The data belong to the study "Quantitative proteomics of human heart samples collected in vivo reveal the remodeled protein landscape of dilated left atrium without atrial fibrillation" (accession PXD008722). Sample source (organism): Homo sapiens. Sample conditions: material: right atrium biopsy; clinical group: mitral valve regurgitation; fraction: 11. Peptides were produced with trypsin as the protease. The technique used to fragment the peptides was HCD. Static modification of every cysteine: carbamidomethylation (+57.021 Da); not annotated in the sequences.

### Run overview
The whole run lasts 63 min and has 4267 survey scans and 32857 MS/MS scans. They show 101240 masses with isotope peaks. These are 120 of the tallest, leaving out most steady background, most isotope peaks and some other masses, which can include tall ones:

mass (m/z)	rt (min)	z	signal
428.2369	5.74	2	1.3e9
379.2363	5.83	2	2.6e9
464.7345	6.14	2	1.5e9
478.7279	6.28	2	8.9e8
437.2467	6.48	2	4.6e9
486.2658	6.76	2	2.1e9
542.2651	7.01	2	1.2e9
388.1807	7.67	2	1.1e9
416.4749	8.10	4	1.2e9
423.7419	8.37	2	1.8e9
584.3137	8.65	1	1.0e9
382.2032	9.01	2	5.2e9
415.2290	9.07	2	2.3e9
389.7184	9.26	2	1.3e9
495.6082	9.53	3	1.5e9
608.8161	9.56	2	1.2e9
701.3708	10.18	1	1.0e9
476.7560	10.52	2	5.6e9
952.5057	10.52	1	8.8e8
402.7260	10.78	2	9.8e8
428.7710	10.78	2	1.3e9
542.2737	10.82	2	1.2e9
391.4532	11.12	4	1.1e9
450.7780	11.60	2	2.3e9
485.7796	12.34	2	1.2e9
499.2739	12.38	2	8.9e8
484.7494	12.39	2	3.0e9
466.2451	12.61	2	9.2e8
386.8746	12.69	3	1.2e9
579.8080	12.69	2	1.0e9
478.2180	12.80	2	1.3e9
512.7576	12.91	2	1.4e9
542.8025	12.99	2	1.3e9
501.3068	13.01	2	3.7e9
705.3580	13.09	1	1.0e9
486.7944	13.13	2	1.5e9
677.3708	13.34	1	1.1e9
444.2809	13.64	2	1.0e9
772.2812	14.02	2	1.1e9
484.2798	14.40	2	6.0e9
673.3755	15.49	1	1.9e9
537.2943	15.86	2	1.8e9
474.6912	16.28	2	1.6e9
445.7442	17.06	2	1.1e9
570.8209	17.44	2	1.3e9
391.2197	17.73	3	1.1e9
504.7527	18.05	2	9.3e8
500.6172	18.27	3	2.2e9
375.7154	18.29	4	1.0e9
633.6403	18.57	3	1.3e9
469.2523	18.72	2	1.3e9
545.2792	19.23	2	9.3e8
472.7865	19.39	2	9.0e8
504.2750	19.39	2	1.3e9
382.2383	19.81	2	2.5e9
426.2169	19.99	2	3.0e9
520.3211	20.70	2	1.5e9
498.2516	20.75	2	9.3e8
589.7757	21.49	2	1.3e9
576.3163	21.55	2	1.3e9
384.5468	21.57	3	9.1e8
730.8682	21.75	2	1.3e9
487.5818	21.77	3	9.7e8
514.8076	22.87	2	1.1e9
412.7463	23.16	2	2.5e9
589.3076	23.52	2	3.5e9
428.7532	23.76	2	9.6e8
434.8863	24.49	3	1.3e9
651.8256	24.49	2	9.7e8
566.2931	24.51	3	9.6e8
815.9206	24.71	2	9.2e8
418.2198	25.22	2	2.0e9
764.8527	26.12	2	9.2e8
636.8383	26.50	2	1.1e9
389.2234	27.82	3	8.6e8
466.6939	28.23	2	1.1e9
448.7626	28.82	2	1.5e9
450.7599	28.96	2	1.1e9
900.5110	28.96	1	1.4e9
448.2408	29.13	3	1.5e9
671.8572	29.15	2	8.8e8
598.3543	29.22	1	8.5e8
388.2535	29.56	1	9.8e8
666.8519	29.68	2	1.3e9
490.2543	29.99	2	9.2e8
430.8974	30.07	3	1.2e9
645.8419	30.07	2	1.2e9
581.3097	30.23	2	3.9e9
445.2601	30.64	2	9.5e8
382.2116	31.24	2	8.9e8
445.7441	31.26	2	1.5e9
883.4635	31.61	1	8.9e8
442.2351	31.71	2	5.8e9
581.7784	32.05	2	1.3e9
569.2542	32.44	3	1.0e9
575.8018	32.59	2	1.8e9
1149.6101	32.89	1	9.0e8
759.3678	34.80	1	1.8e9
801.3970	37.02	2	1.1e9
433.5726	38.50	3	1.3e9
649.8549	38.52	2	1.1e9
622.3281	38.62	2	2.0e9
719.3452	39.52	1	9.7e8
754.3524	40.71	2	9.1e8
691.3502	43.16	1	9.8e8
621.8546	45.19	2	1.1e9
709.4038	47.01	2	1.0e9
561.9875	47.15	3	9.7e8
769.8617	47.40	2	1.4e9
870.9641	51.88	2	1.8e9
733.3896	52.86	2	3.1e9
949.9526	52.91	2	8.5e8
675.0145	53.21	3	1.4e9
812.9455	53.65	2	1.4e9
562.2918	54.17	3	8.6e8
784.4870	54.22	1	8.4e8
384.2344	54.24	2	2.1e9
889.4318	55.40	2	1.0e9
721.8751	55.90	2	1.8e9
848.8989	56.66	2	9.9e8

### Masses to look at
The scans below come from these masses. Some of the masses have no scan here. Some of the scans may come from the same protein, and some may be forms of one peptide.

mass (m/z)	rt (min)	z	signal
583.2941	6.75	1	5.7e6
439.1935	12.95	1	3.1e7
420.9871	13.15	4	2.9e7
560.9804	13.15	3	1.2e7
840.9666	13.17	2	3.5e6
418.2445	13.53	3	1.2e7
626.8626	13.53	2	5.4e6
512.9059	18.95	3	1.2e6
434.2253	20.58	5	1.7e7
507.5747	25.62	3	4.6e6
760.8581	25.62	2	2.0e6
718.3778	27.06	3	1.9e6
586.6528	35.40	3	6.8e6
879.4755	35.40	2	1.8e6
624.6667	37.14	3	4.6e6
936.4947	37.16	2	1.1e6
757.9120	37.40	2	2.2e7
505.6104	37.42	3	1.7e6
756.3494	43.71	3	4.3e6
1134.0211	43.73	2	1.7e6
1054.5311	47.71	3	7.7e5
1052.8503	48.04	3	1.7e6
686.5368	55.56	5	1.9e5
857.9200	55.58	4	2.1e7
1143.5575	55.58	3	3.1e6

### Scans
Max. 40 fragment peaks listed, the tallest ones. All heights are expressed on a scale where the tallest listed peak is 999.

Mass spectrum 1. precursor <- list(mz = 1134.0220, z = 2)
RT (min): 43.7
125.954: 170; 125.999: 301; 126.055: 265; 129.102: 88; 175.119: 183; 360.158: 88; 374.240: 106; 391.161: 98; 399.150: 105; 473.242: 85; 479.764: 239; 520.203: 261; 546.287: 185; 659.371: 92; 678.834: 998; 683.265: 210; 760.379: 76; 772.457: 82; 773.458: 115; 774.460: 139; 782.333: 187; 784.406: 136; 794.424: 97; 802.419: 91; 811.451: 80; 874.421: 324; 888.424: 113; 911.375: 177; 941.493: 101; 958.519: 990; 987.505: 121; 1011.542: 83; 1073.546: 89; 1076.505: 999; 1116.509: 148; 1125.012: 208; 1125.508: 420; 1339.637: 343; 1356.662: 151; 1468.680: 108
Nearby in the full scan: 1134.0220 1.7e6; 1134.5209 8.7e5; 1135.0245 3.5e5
Shortlist:
#1 DFQEYVEPGEDFPASPQRR (secure, 99%)
Source protein: Cytoplasmic dynein 1 light intermediate chain 1 (DYNC1LI1, Q9Y6G9)
What each peak is:
y1 +R: 175.119
y7: 811.451
y8 +F: 958.519
y9 +D: 1073.546
y12 +PGE: 1356.662
y12^2+: 678.834
y15^2+ +YVE: 874.421
y18^2+ +FQE: 1076.505
b3 +DFQ: 391.161
b4 +E: 520.203
b5 +Y: 683.265
b6 +V: 782.333
b7 +E: 911.375
y7-NH3: 794.424
y8-NH3: 941.493
y12-NH3: 1339.637
y13-NH3: 1468.680
p-H2O^2+: 1125.012
p-NH3^2+: 1125.508
int(PGED): 399.150

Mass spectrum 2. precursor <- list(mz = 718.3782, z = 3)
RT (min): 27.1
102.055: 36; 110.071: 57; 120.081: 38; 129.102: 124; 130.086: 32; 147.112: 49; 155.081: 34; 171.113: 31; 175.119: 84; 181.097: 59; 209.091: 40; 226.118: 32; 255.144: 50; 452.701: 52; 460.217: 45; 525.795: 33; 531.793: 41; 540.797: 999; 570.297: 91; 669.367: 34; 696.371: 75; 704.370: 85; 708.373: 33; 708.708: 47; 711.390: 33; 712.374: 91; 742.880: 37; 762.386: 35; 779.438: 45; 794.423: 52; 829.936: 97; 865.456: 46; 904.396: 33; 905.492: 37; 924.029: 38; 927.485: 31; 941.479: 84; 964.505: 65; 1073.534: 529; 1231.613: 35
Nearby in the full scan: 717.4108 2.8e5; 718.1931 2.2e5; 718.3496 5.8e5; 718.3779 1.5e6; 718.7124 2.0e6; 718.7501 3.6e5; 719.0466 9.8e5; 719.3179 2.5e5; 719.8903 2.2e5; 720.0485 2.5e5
Shortlist:
#1 [Gln->pyro-Glu]-QPPTAAGRPVDASPRVPGGSPR (probable, 90%)
Source protein: Cytoplasmic dynein 1 light intermediate chain 1 (DYNC1LI1, Q9Y6G9)
What each peak is:
y1 +R: 175.119
y6: 570.297
y7 +V: 669.367
y11^2+: 540.797
y14^2+ +PVD: 696.371
b2 +[Gln->pyro-Glu]-QP: 209.091
b8: 762.386
b11 +PVD: 1073.534
b13 +AS: 1231.613
b15^2+ +PR: 742.880
b20^2+: 941.479
y2-NH3: 255.144
y9-NH3: 905.492
y11-H2O^2+: 531.793
y16-NH3^2+: 794.423
y17-NH3^2+: 829.936
y18-NH3^2+: 865.456
y20-NH3^2+: 964.505
b5-H2O: 460.217
a2: 181.097
p-H2O^3+: 712.374
int(PG): 155.081

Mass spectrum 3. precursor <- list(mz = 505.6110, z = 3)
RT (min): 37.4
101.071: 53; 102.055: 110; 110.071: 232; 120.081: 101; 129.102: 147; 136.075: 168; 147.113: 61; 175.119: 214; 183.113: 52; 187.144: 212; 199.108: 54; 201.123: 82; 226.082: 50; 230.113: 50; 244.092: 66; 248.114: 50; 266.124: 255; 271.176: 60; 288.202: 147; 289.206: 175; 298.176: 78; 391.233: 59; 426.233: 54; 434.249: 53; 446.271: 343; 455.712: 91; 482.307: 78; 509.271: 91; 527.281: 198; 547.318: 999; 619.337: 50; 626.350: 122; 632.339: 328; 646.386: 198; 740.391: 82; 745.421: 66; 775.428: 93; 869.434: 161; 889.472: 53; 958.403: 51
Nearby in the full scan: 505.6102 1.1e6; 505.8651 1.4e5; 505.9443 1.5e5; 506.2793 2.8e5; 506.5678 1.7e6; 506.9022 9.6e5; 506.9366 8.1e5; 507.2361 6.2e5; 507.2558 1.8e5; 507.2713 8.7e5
Shortlist:
#1 TPVTQVNEVTGTLR (secure, 99%)
Source protein: Large ribosomal subunit protein mL49 (MRPL49, Q13405)
What each peak is:
y1 +R: 175.119
y2 +L: 288.202
y4 +GT: 446.271
y5 +T: 547.318
y6 +V: 646.386
y7 +E: 775.428
y8 +N: 889.472
b2 +TP: 199.108
b3 +V: 298.176
b5 +TQ: 527.281
b6 +V: 626.350
b7 +N: 740.391
b8 +E: 869.434
y2-NH3: 271.176
b5-H2O: 509.271
int(VT-H2O): 183.113
int(VT): 201.123
int(NE-H2O): 226.082
int(TQ): 230.113
int(NE): 244.092
int(PVTQ): 426.233
immonium Q: 101.071
immonium E: 102.055

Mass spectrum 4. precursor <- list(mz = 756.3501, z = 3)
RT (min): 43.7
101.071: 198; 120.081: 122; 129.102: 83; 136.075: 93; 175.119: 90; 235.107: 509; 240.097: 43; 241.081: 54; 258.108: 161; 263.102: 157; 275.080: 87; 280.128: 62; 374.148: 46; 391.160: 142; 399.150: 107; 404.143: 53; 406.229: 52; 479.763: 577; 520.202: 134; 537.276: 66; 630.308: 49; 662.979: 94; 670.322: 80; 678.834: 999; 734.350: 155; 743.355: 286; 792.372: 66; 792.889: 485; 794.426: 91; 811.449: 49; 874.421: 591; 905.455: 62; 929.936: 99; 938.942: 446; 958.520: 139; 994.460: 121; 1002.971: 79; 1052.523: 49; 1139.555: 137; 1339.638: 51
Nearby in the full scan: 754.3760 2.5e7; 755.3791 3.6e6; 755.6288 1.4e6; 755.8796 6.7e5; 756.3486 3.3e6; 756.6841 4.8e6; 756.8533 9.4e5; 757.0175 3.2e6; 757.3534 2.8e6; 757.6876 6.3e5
Same neutral mass as scan 1, in a different charge state and at about the same time. The peaks in common include scan 1's b3, b4, y1, y7, y8, y12^2+ and y15^2+.
Shortlist:
#1 DFQEYVEPGEDFPASPQRR (secure, 99%)
Source protein: Cytoplasmic dynein 1 light intermediate chain 1 (DYNC1LI1, Q9Y6G9)
What each peak is:
y1 +R: 175.119
y7: 811.449
y7^2+: 406.229
y8 +F: 958.520
y8^2+: 479.763
y9^2+ +D: 537.276
y11^2+ +GE: 630.308
y12^2+ +P: 678.834
y13^2+ +E: 743.355
y14^2+ +V: 792.889
y15^2+ +Y: 874.421
y16^2+ +E: 938.942
y17^2+ +Q: 1002.971
b2 +DF: 263.102
b3 +Q: 391.160
b4 +E: 520.202
y7-NH3: 794.426
y12-NH3: 1339.638
y12-NH3^2+: 670.322
y13-H2O^2+: 734.350
y16-H2O^2+: 929.936
y17-NH3^2+: 994.460
a2: 235.107
int(QE-H2O): 240.097
int(QE): 258.108
int(PGED): 399.150
immonium Q: 101.071
immonium F: 120.081
immonium Y: 136.075
Another precursor seems to contribute: CNVSFLLSEDGSGK (2+, m/z 756.85): b2 275.080, b3 374.148, y8 792.372, y9 905.455, y10 1052.523, y11 1139.555

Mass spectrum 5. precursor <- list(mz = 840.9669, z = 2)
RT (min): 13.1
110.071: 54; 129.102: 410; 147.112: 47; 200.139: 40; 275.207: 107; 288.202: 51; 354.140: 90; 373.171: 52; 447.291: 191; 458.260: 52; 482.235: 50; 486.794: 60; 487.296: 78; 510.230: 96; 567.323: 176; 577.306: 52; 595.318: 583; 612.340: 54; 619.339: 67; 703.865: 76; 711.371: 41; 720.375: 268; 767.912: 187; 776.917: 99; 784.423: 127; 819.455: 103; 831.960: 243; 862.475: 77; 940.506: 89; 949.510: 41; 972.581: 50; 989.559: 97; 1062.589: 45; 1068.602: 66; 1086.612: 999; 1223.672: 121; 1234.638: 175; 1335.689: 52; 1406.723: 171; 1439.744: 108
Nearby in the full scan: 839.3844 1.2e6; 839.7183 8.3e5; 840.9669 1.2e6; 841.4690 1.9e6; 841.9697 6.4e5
Shortlist:
#1 IKSEHPGLSIGDTAKK (secure, 99%)
Source protein: High mobility group protein B2 (HMGB2, P26583)
What each peak is:
y1 +K: 147.112
y2 +K: 275.207
y4 +TA: 447.291
y6 +GD: 619.339
y8 +SI: 819.455
y10 +GL: 989.559
y11 +P: 1086.612
y12 +H: 1223.672
y12^2+: 612.340
y14 +SE: 1439.744
y14^2+: 720.375
y15^2+ +K: 784.423
b4: 458.260
b5 +H: 595.318
b8 +PGL: 862.475
b9 +S: 949.510
b10 +I: 1062.589
b12 +GD: 1234.638
b13 +T: 1335.689
b14 +A: 1406.723
b14^2+: 703.865
b15^2+ +K: 767.912
y1-H2O: 129.102
y11-H2O: 1068.602
y14-H2O^2+: 711.371
b5-H2O: 577.306
a5: 567.323
p-H2O^2+: 831.960
int(AK): 200.139
int(SEH): 354.140
int(SIGD): 373.171
int(KSEH): 482.235
immonium H: 110.071

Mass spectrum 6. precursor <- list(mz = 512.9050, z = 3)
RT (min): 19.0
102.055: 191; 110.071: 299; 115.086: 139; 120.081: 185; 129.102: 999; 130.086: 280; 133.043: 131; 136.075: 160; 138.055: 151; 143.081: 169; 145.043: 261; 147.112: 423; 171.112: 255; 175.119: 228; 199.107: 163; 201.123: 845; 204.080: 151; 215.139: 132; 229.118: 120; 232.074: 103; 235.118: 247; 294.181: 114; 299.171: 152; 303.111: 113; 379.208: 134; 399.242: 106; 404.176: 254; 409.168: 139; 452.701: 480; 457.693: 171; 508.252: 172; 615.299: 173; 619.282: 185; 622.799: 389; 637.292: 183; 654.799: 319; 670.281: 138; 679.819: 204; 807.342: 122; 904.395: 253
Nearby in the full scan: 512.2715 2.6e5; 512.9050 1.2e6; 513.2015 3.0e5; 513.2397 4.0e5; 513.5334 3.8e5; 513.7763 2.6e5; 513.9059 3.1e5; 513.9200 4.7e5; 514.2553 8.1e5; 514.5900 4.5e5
Shortlist:
#1 DIANRFHM[Oxidation]MNGSK (uncertain, 45%)
#2 DIANRFHMM[Oxidation]NGSK (uncertain, 45%)
Positional isomers that this scan does not fully resolve.
Source protein: Isoleucine--tRNA ligase, mitochondrial (IARS2, Q9NSE4)
What each peak is (best match):
y1 +K: 147.112
y10^2+: 619.282
y11^2+ +A: 654.799
b2 +DI: 229.118
y1-H2O: 129.102
y1-NH3: 130.086
y11-CH4SO^2+: 622.799
a2: 201.123
int(IAN): 299.171
int(MNG): 303.111
immonium H: 110.071
immonium F: 120.081

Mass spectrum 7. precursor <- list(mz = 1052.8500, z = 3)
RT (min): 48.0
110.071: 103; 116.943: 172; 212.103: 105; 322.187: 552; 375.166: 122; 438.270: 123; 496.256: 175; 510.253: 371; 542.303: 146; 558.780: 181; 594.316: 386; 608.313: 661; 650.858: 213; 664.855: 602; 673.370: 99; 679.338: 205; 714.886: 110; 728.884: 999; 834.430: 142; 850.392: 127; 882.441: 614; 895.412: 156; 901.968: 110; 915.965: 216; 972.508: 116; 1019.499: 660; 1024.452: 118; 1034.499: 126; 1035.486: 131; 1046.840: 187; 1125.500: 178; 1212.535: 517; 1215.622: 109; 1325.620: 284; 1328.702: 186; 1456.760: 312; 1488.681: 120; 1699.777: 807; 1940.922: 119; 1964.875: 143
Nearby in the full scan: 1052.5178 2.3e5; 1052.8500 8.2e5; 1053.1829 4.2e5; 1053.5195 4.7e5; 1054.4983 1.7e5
Shortlist:
#1 LRSANPQDHPVIQPNYLSTETDIEDFR via the M+1 peak (secure, 99%)
Source protein: Choline dehydrogenase, mitochondrial (CHDH, Q8NE62)
What each peak is:
y2 +FR: 322.187
y5 +IED: 679.338
y7 +TD: 895.412
y8 +E: 1024.452
y9 +T: 1125.500
y10 +S: 1212.535
y11 +L: 1325.620
y12 +Y: 1488.681
y14 +PN: 1699.777
y14^2+: 850.392
y16 +IQ: 1940.922
b5: 542.303
b8 +PQD: 882.441
b9 +H: 1019.499
b9^2+: 510.253
b10^2+ +P: 558.780
b11 +V: 1215.622
b11^2+: 608.313
b12 +I: 1328.702
b12^2+: 664.855
b13 +Q: 1456.760
b13^2+: 728.884
b15^2+ +PN: 834.430
b16^2+ +Y: 915.965
b17^2+ +L: 972.508
p-NH3^3+: 1046.840
int(NP): 212.103
int(PNY): 375.166
int(PVIQ): 438.270
immonium H: 110.071

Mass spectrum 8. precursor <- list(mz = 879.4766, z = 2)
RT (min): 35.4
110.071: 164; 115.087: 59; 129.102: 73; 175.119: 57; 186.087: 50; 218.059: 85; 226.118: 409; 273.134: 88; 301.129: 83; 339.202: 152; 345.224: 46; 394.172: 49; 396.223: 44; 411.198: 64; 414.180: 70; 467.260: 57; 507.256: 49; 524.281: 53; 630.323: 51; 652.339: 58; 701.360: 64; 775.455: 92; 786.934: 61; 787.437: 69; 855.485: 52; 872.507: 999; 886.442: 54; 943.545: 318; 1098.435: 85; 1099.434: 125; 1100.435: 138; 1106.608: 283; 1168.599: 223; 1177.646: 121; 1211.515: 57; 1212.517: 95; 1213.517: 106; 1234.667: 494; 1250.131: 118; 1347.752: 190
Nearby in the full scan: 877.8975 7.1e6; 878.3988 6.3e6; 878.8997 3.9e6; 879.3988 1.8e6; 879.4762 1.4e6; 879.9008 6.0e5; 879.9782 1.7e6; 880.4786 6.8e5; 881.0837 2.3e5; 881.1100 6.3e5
Shortlist:
#1 ANPQLGAYAPPPHVIGR (secure, 99%)
Source protein: Apolipoprotein L2 (APOL2, Q9BQE5)
What each peak is:
y1 +R: 175.119
y3 +IG: 345.224
y7: 775.455
y8 +P: 872.507
y9 +A: 943.545
y10 +Y: 1106.608
y11 +A: 1177.646
y12 +G: 1234.667
y13 +L: 1347.752
y15^2+ +PQ: 786.934
b2 +AN: 186.087
b4 +PQ: 411.198
b5 +L: 524.281
b7 +GA: 652.339
b9 +YA: 886.442
y8-NH3: 855.485
b4-NH3: 394.172
b5-NH3: 507.256
int(PQ): 226.118
int(PQL): 339.202
int(PQLG): 396.223
int(PQLGA): 467.260
int(PQLGAY): 630.323
immonium H: 110.071
y15^2+ iso1: 787.437

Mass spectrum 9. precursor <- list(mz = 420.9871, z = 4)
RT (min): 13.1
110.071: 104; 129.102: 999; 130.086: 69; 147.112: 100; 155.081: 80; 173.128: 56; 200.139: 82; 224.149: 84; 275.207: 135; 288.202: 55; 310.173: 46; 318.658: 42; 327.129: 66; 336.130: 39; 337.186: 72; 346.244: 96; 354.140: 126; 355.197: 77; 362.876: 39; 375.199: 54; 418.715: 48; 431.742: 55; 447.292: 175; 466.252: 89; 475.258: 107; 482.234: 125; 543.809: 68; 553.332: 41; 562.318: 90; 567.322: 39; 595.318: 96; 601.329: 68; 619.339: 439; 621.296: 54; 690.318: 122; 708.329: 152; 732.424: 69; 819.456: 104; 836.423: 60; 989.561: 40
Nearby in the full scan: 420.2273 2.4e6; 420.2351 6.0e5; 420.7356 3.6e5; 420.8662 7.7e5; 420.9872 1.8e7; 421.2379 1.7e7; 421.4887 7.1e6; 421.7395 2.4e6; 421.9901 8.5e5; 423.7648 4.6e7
The same neutral mass as scan 5, in a different charge state and at about the same time. Shared peaks include that scan's b5, y1, y2, y4, y6, y8 and y10.
Shortlist:
#1 IKSEHPGLSIGDTAKK (secure, 99%)
Source protein: High mobility group protein B2 (HMGB2, P26583)
What each peak is:
y1 +K: 147.112
y2 +K: 275.207
y3 +A: 346.244
y4 +T: 447.292
y4^2+: 224.149
y5 +D: 562.318
y6 +G: 619.339
y6^2+: 310.173
y7 +I: 732.424
y8 +S: 819.456
y10 +GL: 989.561
y11^2+ +P: 543.809
y11^3+: 362.876
b5: 595.318
b7^2+ +PG: 375.199
b8^2+ +L: 431.742
b9^2+ +S: 475.258
y1-H2O: 129.102
y1-NH3: 130.086
y6-H2O: 601.329
b9-H2O^2+: 466.252
a5: 567.322
int(PG): 155.081
int(AK): 200.139
int(SEH-H2O): 336.130
int(SEH): 354.140
int(PGLS): 355.197
int(KSEH): 482.234
immonium H: 110.071

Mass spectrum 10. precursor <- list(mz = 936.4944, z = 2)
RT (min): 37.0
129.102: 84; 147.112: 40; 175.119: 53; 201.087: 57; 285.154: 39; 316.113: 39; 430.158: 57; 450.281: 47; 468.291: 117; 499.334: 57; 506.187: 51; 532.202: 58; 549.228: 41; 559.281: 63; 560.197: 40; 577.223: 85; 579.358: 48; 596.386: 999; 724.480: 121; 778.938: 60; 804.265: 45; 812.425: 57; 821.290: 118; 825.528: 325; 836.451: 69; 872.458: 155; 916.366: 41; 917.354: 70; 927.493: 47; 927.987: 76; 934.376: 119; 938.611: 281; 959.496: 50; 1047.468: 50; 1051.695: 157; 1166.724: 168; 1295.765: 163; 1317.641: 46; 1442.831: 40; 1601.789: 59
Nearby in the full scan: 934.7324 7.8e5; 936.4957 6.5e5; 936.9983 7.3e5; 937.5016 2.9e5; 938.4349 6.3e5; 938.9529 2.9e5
Shortlist:
#1 AEDNFEDIITKPPVRK (secure, 99%)
Source protein: Cytoplasmic dynein 1 light intermediate chain 1 (DYNC1LI1, Q9Y6G9)
What each peak is:
y1 +K: 147.112
y4 +PVR: 499.334
y5 +P: 596.386
y6 +K: 724.480
y7 +T: 825.528
y8 +I: 938.611
y9 +I: 1051.695
y10 +D: 1166.724
y11 +E: 1295.765
y12 +F: 1442.831
y13^2+ +N: 778.938
y14^2+ +D: 836.451
b2 +AE: 201.087
b3 +D: 316.113
b4 +N: 430.158
b5 +F: 577.223
b7 +ED: 821.290
b8 +I: 934.376
b9 +I: 1047.468
y1-H2O: 129.102
y5-NH3: 579.358
b5-NH3: 560.197
b7-NH3: 804.265
b8-H2O: 916.366
b8-NH3: 917.354
a5: 549.228
p-H2O^2+: 927.493
p-NH3^2+: 927.987
int(PPVR): 450.281
int(EDNF): 506.187

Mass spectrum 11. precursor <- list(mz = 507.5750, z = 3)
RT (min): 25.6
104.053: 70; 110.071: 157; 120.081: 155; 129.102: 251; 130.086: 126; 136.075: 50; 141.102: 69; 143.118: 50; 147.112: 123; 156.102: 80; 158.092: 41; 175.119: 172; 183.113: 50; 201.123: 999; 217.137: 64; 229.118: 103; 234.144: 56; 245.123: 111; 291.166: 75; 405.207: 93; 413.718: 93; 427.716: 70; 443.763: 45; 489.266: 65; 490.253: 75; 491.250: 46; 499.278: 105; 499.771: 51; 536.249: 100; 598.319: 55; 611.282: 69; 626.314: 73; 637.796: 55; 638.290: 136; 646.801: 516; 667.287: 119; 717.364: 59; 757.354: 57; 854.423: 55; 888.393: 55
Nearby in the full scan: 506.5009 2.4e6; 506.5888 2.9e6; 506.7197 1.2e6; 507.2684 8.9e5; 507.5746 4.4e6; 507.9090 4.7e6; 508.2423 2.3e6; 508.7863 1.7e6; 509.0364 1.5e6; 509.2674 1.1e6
Shortlist:
#1 DIANRFHMMNGSK (secure, 99%)
Source protein: Isoleucine--tRNA ligase, mitochondrial (IARS2, Q9NSE4)
What each peak is:
y1 +K: 147.112
y2 +S: 234.144
y3 +G: 291.166
y4 +N: 405.207
y5 +M: 536.249
y6 +M: 667.287
y10^2+: 611.282
y11^2+ +A: 646.801
b2 +DI: 229.118
b6: 717.364
b7 +H: 854.423
b7^2+: 427.716
y1-H2O: 129.102
y1-NH3: 130.086
y11-H2O^2+: 637.796
y11-NH3^2+: 638.290
a2: 201.123
immonium M: 104.053
immonium H: 110.071
immonium F: 120.081

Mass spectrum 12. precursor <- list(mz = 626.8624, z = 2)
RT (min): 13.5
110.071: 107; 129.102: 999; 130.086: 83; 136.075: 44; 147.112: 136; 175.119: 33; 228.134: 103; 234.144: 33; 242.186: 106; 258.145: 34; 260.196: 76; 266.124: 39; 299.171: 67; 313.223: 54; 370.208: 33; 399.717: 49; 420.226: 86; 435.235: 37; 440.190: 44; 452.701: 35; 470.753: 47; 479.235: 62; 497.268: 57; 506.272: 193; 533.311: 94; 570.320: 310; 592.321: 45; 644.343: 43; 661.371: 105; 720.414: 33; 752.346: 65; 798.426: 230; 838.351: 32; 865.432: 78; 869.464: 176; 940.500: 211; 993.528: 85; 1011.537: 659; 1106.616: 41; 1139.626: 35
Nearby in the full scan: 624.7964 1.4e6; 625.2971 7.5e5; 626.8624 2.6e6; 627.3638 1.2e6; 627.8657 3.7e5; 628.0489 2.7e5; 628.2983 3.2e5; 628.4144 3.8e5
Shortlist:
#1 IKAAAHQLCLK (secure, 99%)
Source protein: PDZ and LIM domain protein 3 (PDLIM3, Q53GG5)
What each peak is:
y1 +K: 147.112
y2 +L: 260.196
y3 +C: 420.226
y4 +L: 533.311
y5 +Q: 661.371
y6 +H: 798.426
y6^2+: 399.717
y7 +A: 869.464
y7^2+: 435.235
y8 +A: 940.500
y8^2+: 470.753
y9 +A: 1011.537
y9^2+: 506.272
y10 +K: 1139.626
y10^2+: 570.320
b2 +IK: 242.186
b3 +A: 313.223
b7: 720.414
b9 +LC: 993.528
b9^2+: 497.268
b10 +L: 1106.616
y1-H2O: 129.102
y1-NH3: 130.086
y5-NH3: 644.343
int(HQ): 266.124
immonium H: 110.071

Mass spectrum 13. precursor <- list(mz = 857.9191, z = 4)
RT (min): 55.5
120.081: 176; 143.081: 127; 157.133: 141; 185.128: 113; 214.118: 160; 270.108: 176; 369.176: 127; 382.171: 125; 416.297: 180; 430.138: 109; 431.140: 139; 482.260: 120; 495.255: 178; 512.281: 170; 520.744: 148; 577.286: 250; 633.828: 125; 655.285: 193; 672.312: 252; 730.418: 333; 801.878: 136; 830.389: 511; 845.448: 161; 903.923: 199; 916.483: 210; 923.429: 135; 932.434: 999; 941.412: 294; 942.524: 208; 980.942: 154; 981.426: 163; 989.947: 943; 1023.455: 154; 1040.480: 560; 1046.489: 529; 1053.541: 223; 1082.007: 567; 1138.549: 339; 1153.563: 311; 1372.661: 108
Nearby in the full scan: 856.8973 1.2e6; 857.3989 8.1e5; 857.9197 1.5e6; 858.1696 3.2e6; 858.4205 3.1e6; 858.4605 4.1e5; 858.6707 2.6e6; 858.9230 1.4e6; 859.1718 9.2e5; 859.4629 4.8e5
Shortlist:
#1 AAAANLCPGDVILAIDGFGTESMTHADAQDRIK (secure, 99%)
Source protein: PDZ and LIM domain protein 3 (PDLIM3, Q53GG5)
What each peak is:
y3 +RIK: 416.297
y6 +AQD: 730.418
y7 +D: 845.448
y8 +A: 916.483
y9 +H: 1053.541
y12 +SMT: 1372.661
y14^2+ +TE: 801.878
y15^2+ +G: 830.389
y16^2+ +F: 903.923
y17^2+ +G: 932.434
y18^2+ +D: 989.947
y19^2+ +I: 1046.489
y20^2+ +A: 1082.007
y21^2+ +L: 1138.549
b2 +AA: 143.081
b3 +A: 214.118
b6 +ANL: 512.281
b7 +C: 672.312
b10 +PGD: 941.412
b11 +V: 1040.480
b12 +I: 1153.563
y17-H2O^2+: 923.429
y18-H2O^2+: 980.942
y18-NH3^2+: 981.426
b5-NH3: 382.171
b6-NH3: 495.255
b7-NH3: 655.285
b11-NH3: 1023.455
int(LA-CO): 157.133
int(LA): 185.128
int(PGD): 270.108
int(PGDV): 369.176
int(CPGD): 430.138
int(PGDVI): 482.260
immonium F: 120.081

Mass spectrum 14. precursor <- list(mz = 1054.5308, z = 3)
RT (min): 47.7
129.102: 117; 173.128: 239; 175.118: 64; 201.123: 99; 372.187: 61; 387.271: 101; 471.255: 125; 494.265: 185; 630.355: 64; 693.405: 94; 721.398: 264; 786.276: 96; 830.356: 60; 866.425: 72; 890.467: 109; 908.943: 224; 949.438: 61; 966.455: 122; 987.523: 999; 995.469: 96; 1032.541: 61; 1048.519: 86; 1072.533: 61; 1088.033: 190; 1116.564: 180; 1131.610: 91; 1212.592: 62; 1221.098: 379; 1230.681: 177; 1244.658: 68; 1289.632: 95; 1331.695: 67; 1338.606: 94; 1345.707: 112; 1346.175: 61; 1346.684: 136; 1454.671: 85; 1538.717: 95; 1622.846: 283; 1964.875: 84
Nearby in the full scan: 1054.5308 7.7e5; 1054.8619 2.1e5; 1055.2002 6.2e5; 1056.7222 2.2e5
Shortlist:
#1 SLGNVIHPDVVVN[Deamidated]GGQDQSKEPPYGADVLR (secure, 99%)
Source protein: Isoleucine--tRNA ligase, mitochondrial (IARS2, Q9NSE4)
What each peak is:
y1 +R: 175.118
y3 +VL: 387.271
y6 +GAD: 630.355
y8 +PY: 890.467
y9 +P: 987.523
y9^2+: 494.265
y10 +E: 1116.564
y11 +K: 1244.658
y12 +S: 1331.695
y17^2+: 908.943
y18^2+ +N[Deamidated]: 966.455
y23^2+: 1221.098
y24^2+ +H: 1289.632
y25^2+ +I: 1346.175
b2 +SL: 201.123
b4 +GN: 372.187
b5 +V: 471.255
b7 +IH: 721.398
b10 +PDV: 1032.541
b11 +V: 1131.610
b12 +V: 1230.681
b13 +N[Deamidated]: 1345.707
b21^2+: 1088.033
y23-NH3^2+: 1212.592
a2: 173.128
a7: 693.405
p-H2O^3+: 1048.519
y25^2+ iso1: 1346.684

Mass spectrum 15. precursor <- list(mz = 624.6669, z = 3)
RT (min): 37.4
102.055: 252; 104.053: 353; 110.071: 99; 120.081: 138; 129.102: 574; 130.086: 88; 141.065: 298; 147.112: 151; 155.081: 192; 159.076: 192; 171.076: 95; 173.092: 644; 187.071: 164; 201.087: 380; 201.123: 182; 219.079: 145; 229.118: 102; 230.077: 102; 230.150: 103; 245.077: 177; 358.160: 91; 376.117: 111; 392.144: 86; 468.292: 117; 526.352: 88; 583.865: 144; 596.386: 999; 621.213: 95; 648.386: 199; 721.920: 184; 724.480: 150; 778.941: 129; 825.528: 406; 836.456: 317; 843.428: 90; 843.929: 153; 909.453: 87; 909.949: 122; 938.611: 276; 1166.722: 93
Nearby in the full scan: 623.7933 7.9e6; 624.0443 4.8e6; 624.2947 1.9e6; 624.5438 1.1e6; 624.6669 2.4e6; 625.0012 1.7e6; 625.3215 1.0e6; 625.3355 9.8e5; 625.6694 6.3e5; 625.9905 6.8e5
The same neutral mass as scan 10, in a different charge state and at about the same time. The peaks in common include that scan's y1, y5, y6, y7, y8, y10, y13^2+ and y14^2+.
Shortlist:
#1 AEDNFEDIITKPPVRK (secure, 99%)
Source protein: Cytoplasmic dynein 1 light intermediate chain 1 (DYNC1LI1, Q9Y6G9)
What each peak is:
y1 +K: 147.112
y5: 596.386
y6 +K: 724.480
y7 +T: 825.528
y8 +I: 938.611
y9^2+ +I: 526.352
y10 +D: 1166.722
y10^2+: 583.865
y11^2+ +E: 648.386
y12^2+ +F: 721.920
y13^2+ +N: 778.941
y14^2+ +D: 836.456
b2 +AE: 201.087
y1-H2O: 129.102
y1-NH3: 130.086
a2: 173.092
int(DI-CO): 201.123
int(DI): 229.118
int(DN): 230.077
int(TK): 230.150
int(ED): 245.077
int(EDI): 358.160
int(FED): 392.144
immonium E: 102.055
immonium F: 120.081

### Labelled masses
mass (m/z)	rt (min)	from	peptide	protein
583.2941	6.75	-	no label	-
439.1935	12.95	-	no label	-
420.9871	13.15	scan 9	IKSEHPGLSIGDTAKK	HMGB2
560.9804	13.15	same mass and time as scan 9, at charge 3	IKSEHPGLSIGDTAKK	HMGB2
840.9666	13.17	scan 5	IKSEHPGLSIGDTAKK	HMGB2
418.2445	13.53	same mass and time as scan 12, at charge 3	IKAAAHQLCLK	PDLIM3
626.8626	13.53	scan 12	IKAAAHQLCLK	PDLIM3
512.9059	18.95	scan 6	DIANRFHM[Oxidation]MNGSK (site uncertain)	IARS2
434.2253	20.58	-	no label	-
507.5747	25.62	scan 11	DIANRFHMMNGSK	IARS2
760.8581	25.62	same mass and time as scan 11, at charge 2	DIANRFHMMNGSK	IARS2
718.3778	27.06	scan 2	[Gln->pyro-Glu]-QPPTAAGRPVDASPRVPGGSPR	DYNC1LI1
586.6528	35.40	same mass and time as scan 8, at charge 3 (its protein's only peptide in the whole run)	ANPQLGAYAPPPHVIGR	APOL2 (rests on one peptide)
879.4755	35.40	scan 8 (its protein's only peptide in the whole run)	ANPQLGAYAPPPHVIGR	APOL2 (rests on one peptide)
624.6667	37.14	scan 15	AEDNFEDIITKPPVRK	DYNC1LI1
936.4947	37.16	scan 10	AEDNFEDIITKPPVRK	DYNC1LI1
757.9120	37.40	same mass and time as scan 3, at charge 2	TPVTQVNEVTGTLR	MRPL49
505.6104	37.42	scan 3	TPVTQVNEVTGTLR	MRPL49
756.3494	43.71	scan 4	DFQEYVEPGEDFPASPQRR	DYNC1LI1
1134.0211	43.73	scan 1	DFQEYVEPGEDFPASPQRR	DYNC1LI1
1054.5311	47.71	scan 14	SLGNVIHPDVVVN[Deamidated]GGQDQSKEPPYGADVLR	IARS2
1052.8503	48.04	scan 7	LRSANPQDHPVIQPNYLSTETDIEDFR via the M+1 peak	CHDH
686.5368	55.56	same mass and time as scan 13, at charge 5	AAAANLCPGDVILAIDGFGTESMTHADAQDRIK	PDLIM3
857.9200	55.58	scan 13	AAAANLCPGDVILAIDGFGTESMTHADAQDRIK	PDLIM3
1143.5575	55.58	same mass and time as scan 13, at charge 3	AAAANLCPGDVILAIDGFGTESMTHADAQDRIK	PDLIM3

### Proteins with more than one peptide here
- Scans 1, 2, 4, 10 and 15: 3 peptides of Cytoplasmic dynein 1 light intermediate chain 1 (DYNC1LI1, Q9Y6G9). These scans cover residues 193-211, 345-360 and 386-407 of its 523 residues.
- Scans 6, 11 and 14: 2 peptides of Isoleucine--tRNA ligase, mitochondrial (IARS2, Q9NSE4). These scans cover residues 134-146 and 668-697 of its 1012 residues.
- Scans 12 and 13: 2 peptides of PDZ and LIM domain protein 3 (PDLIM3, Q53GG5). These scans cover residues 38-79 of its 364 residues.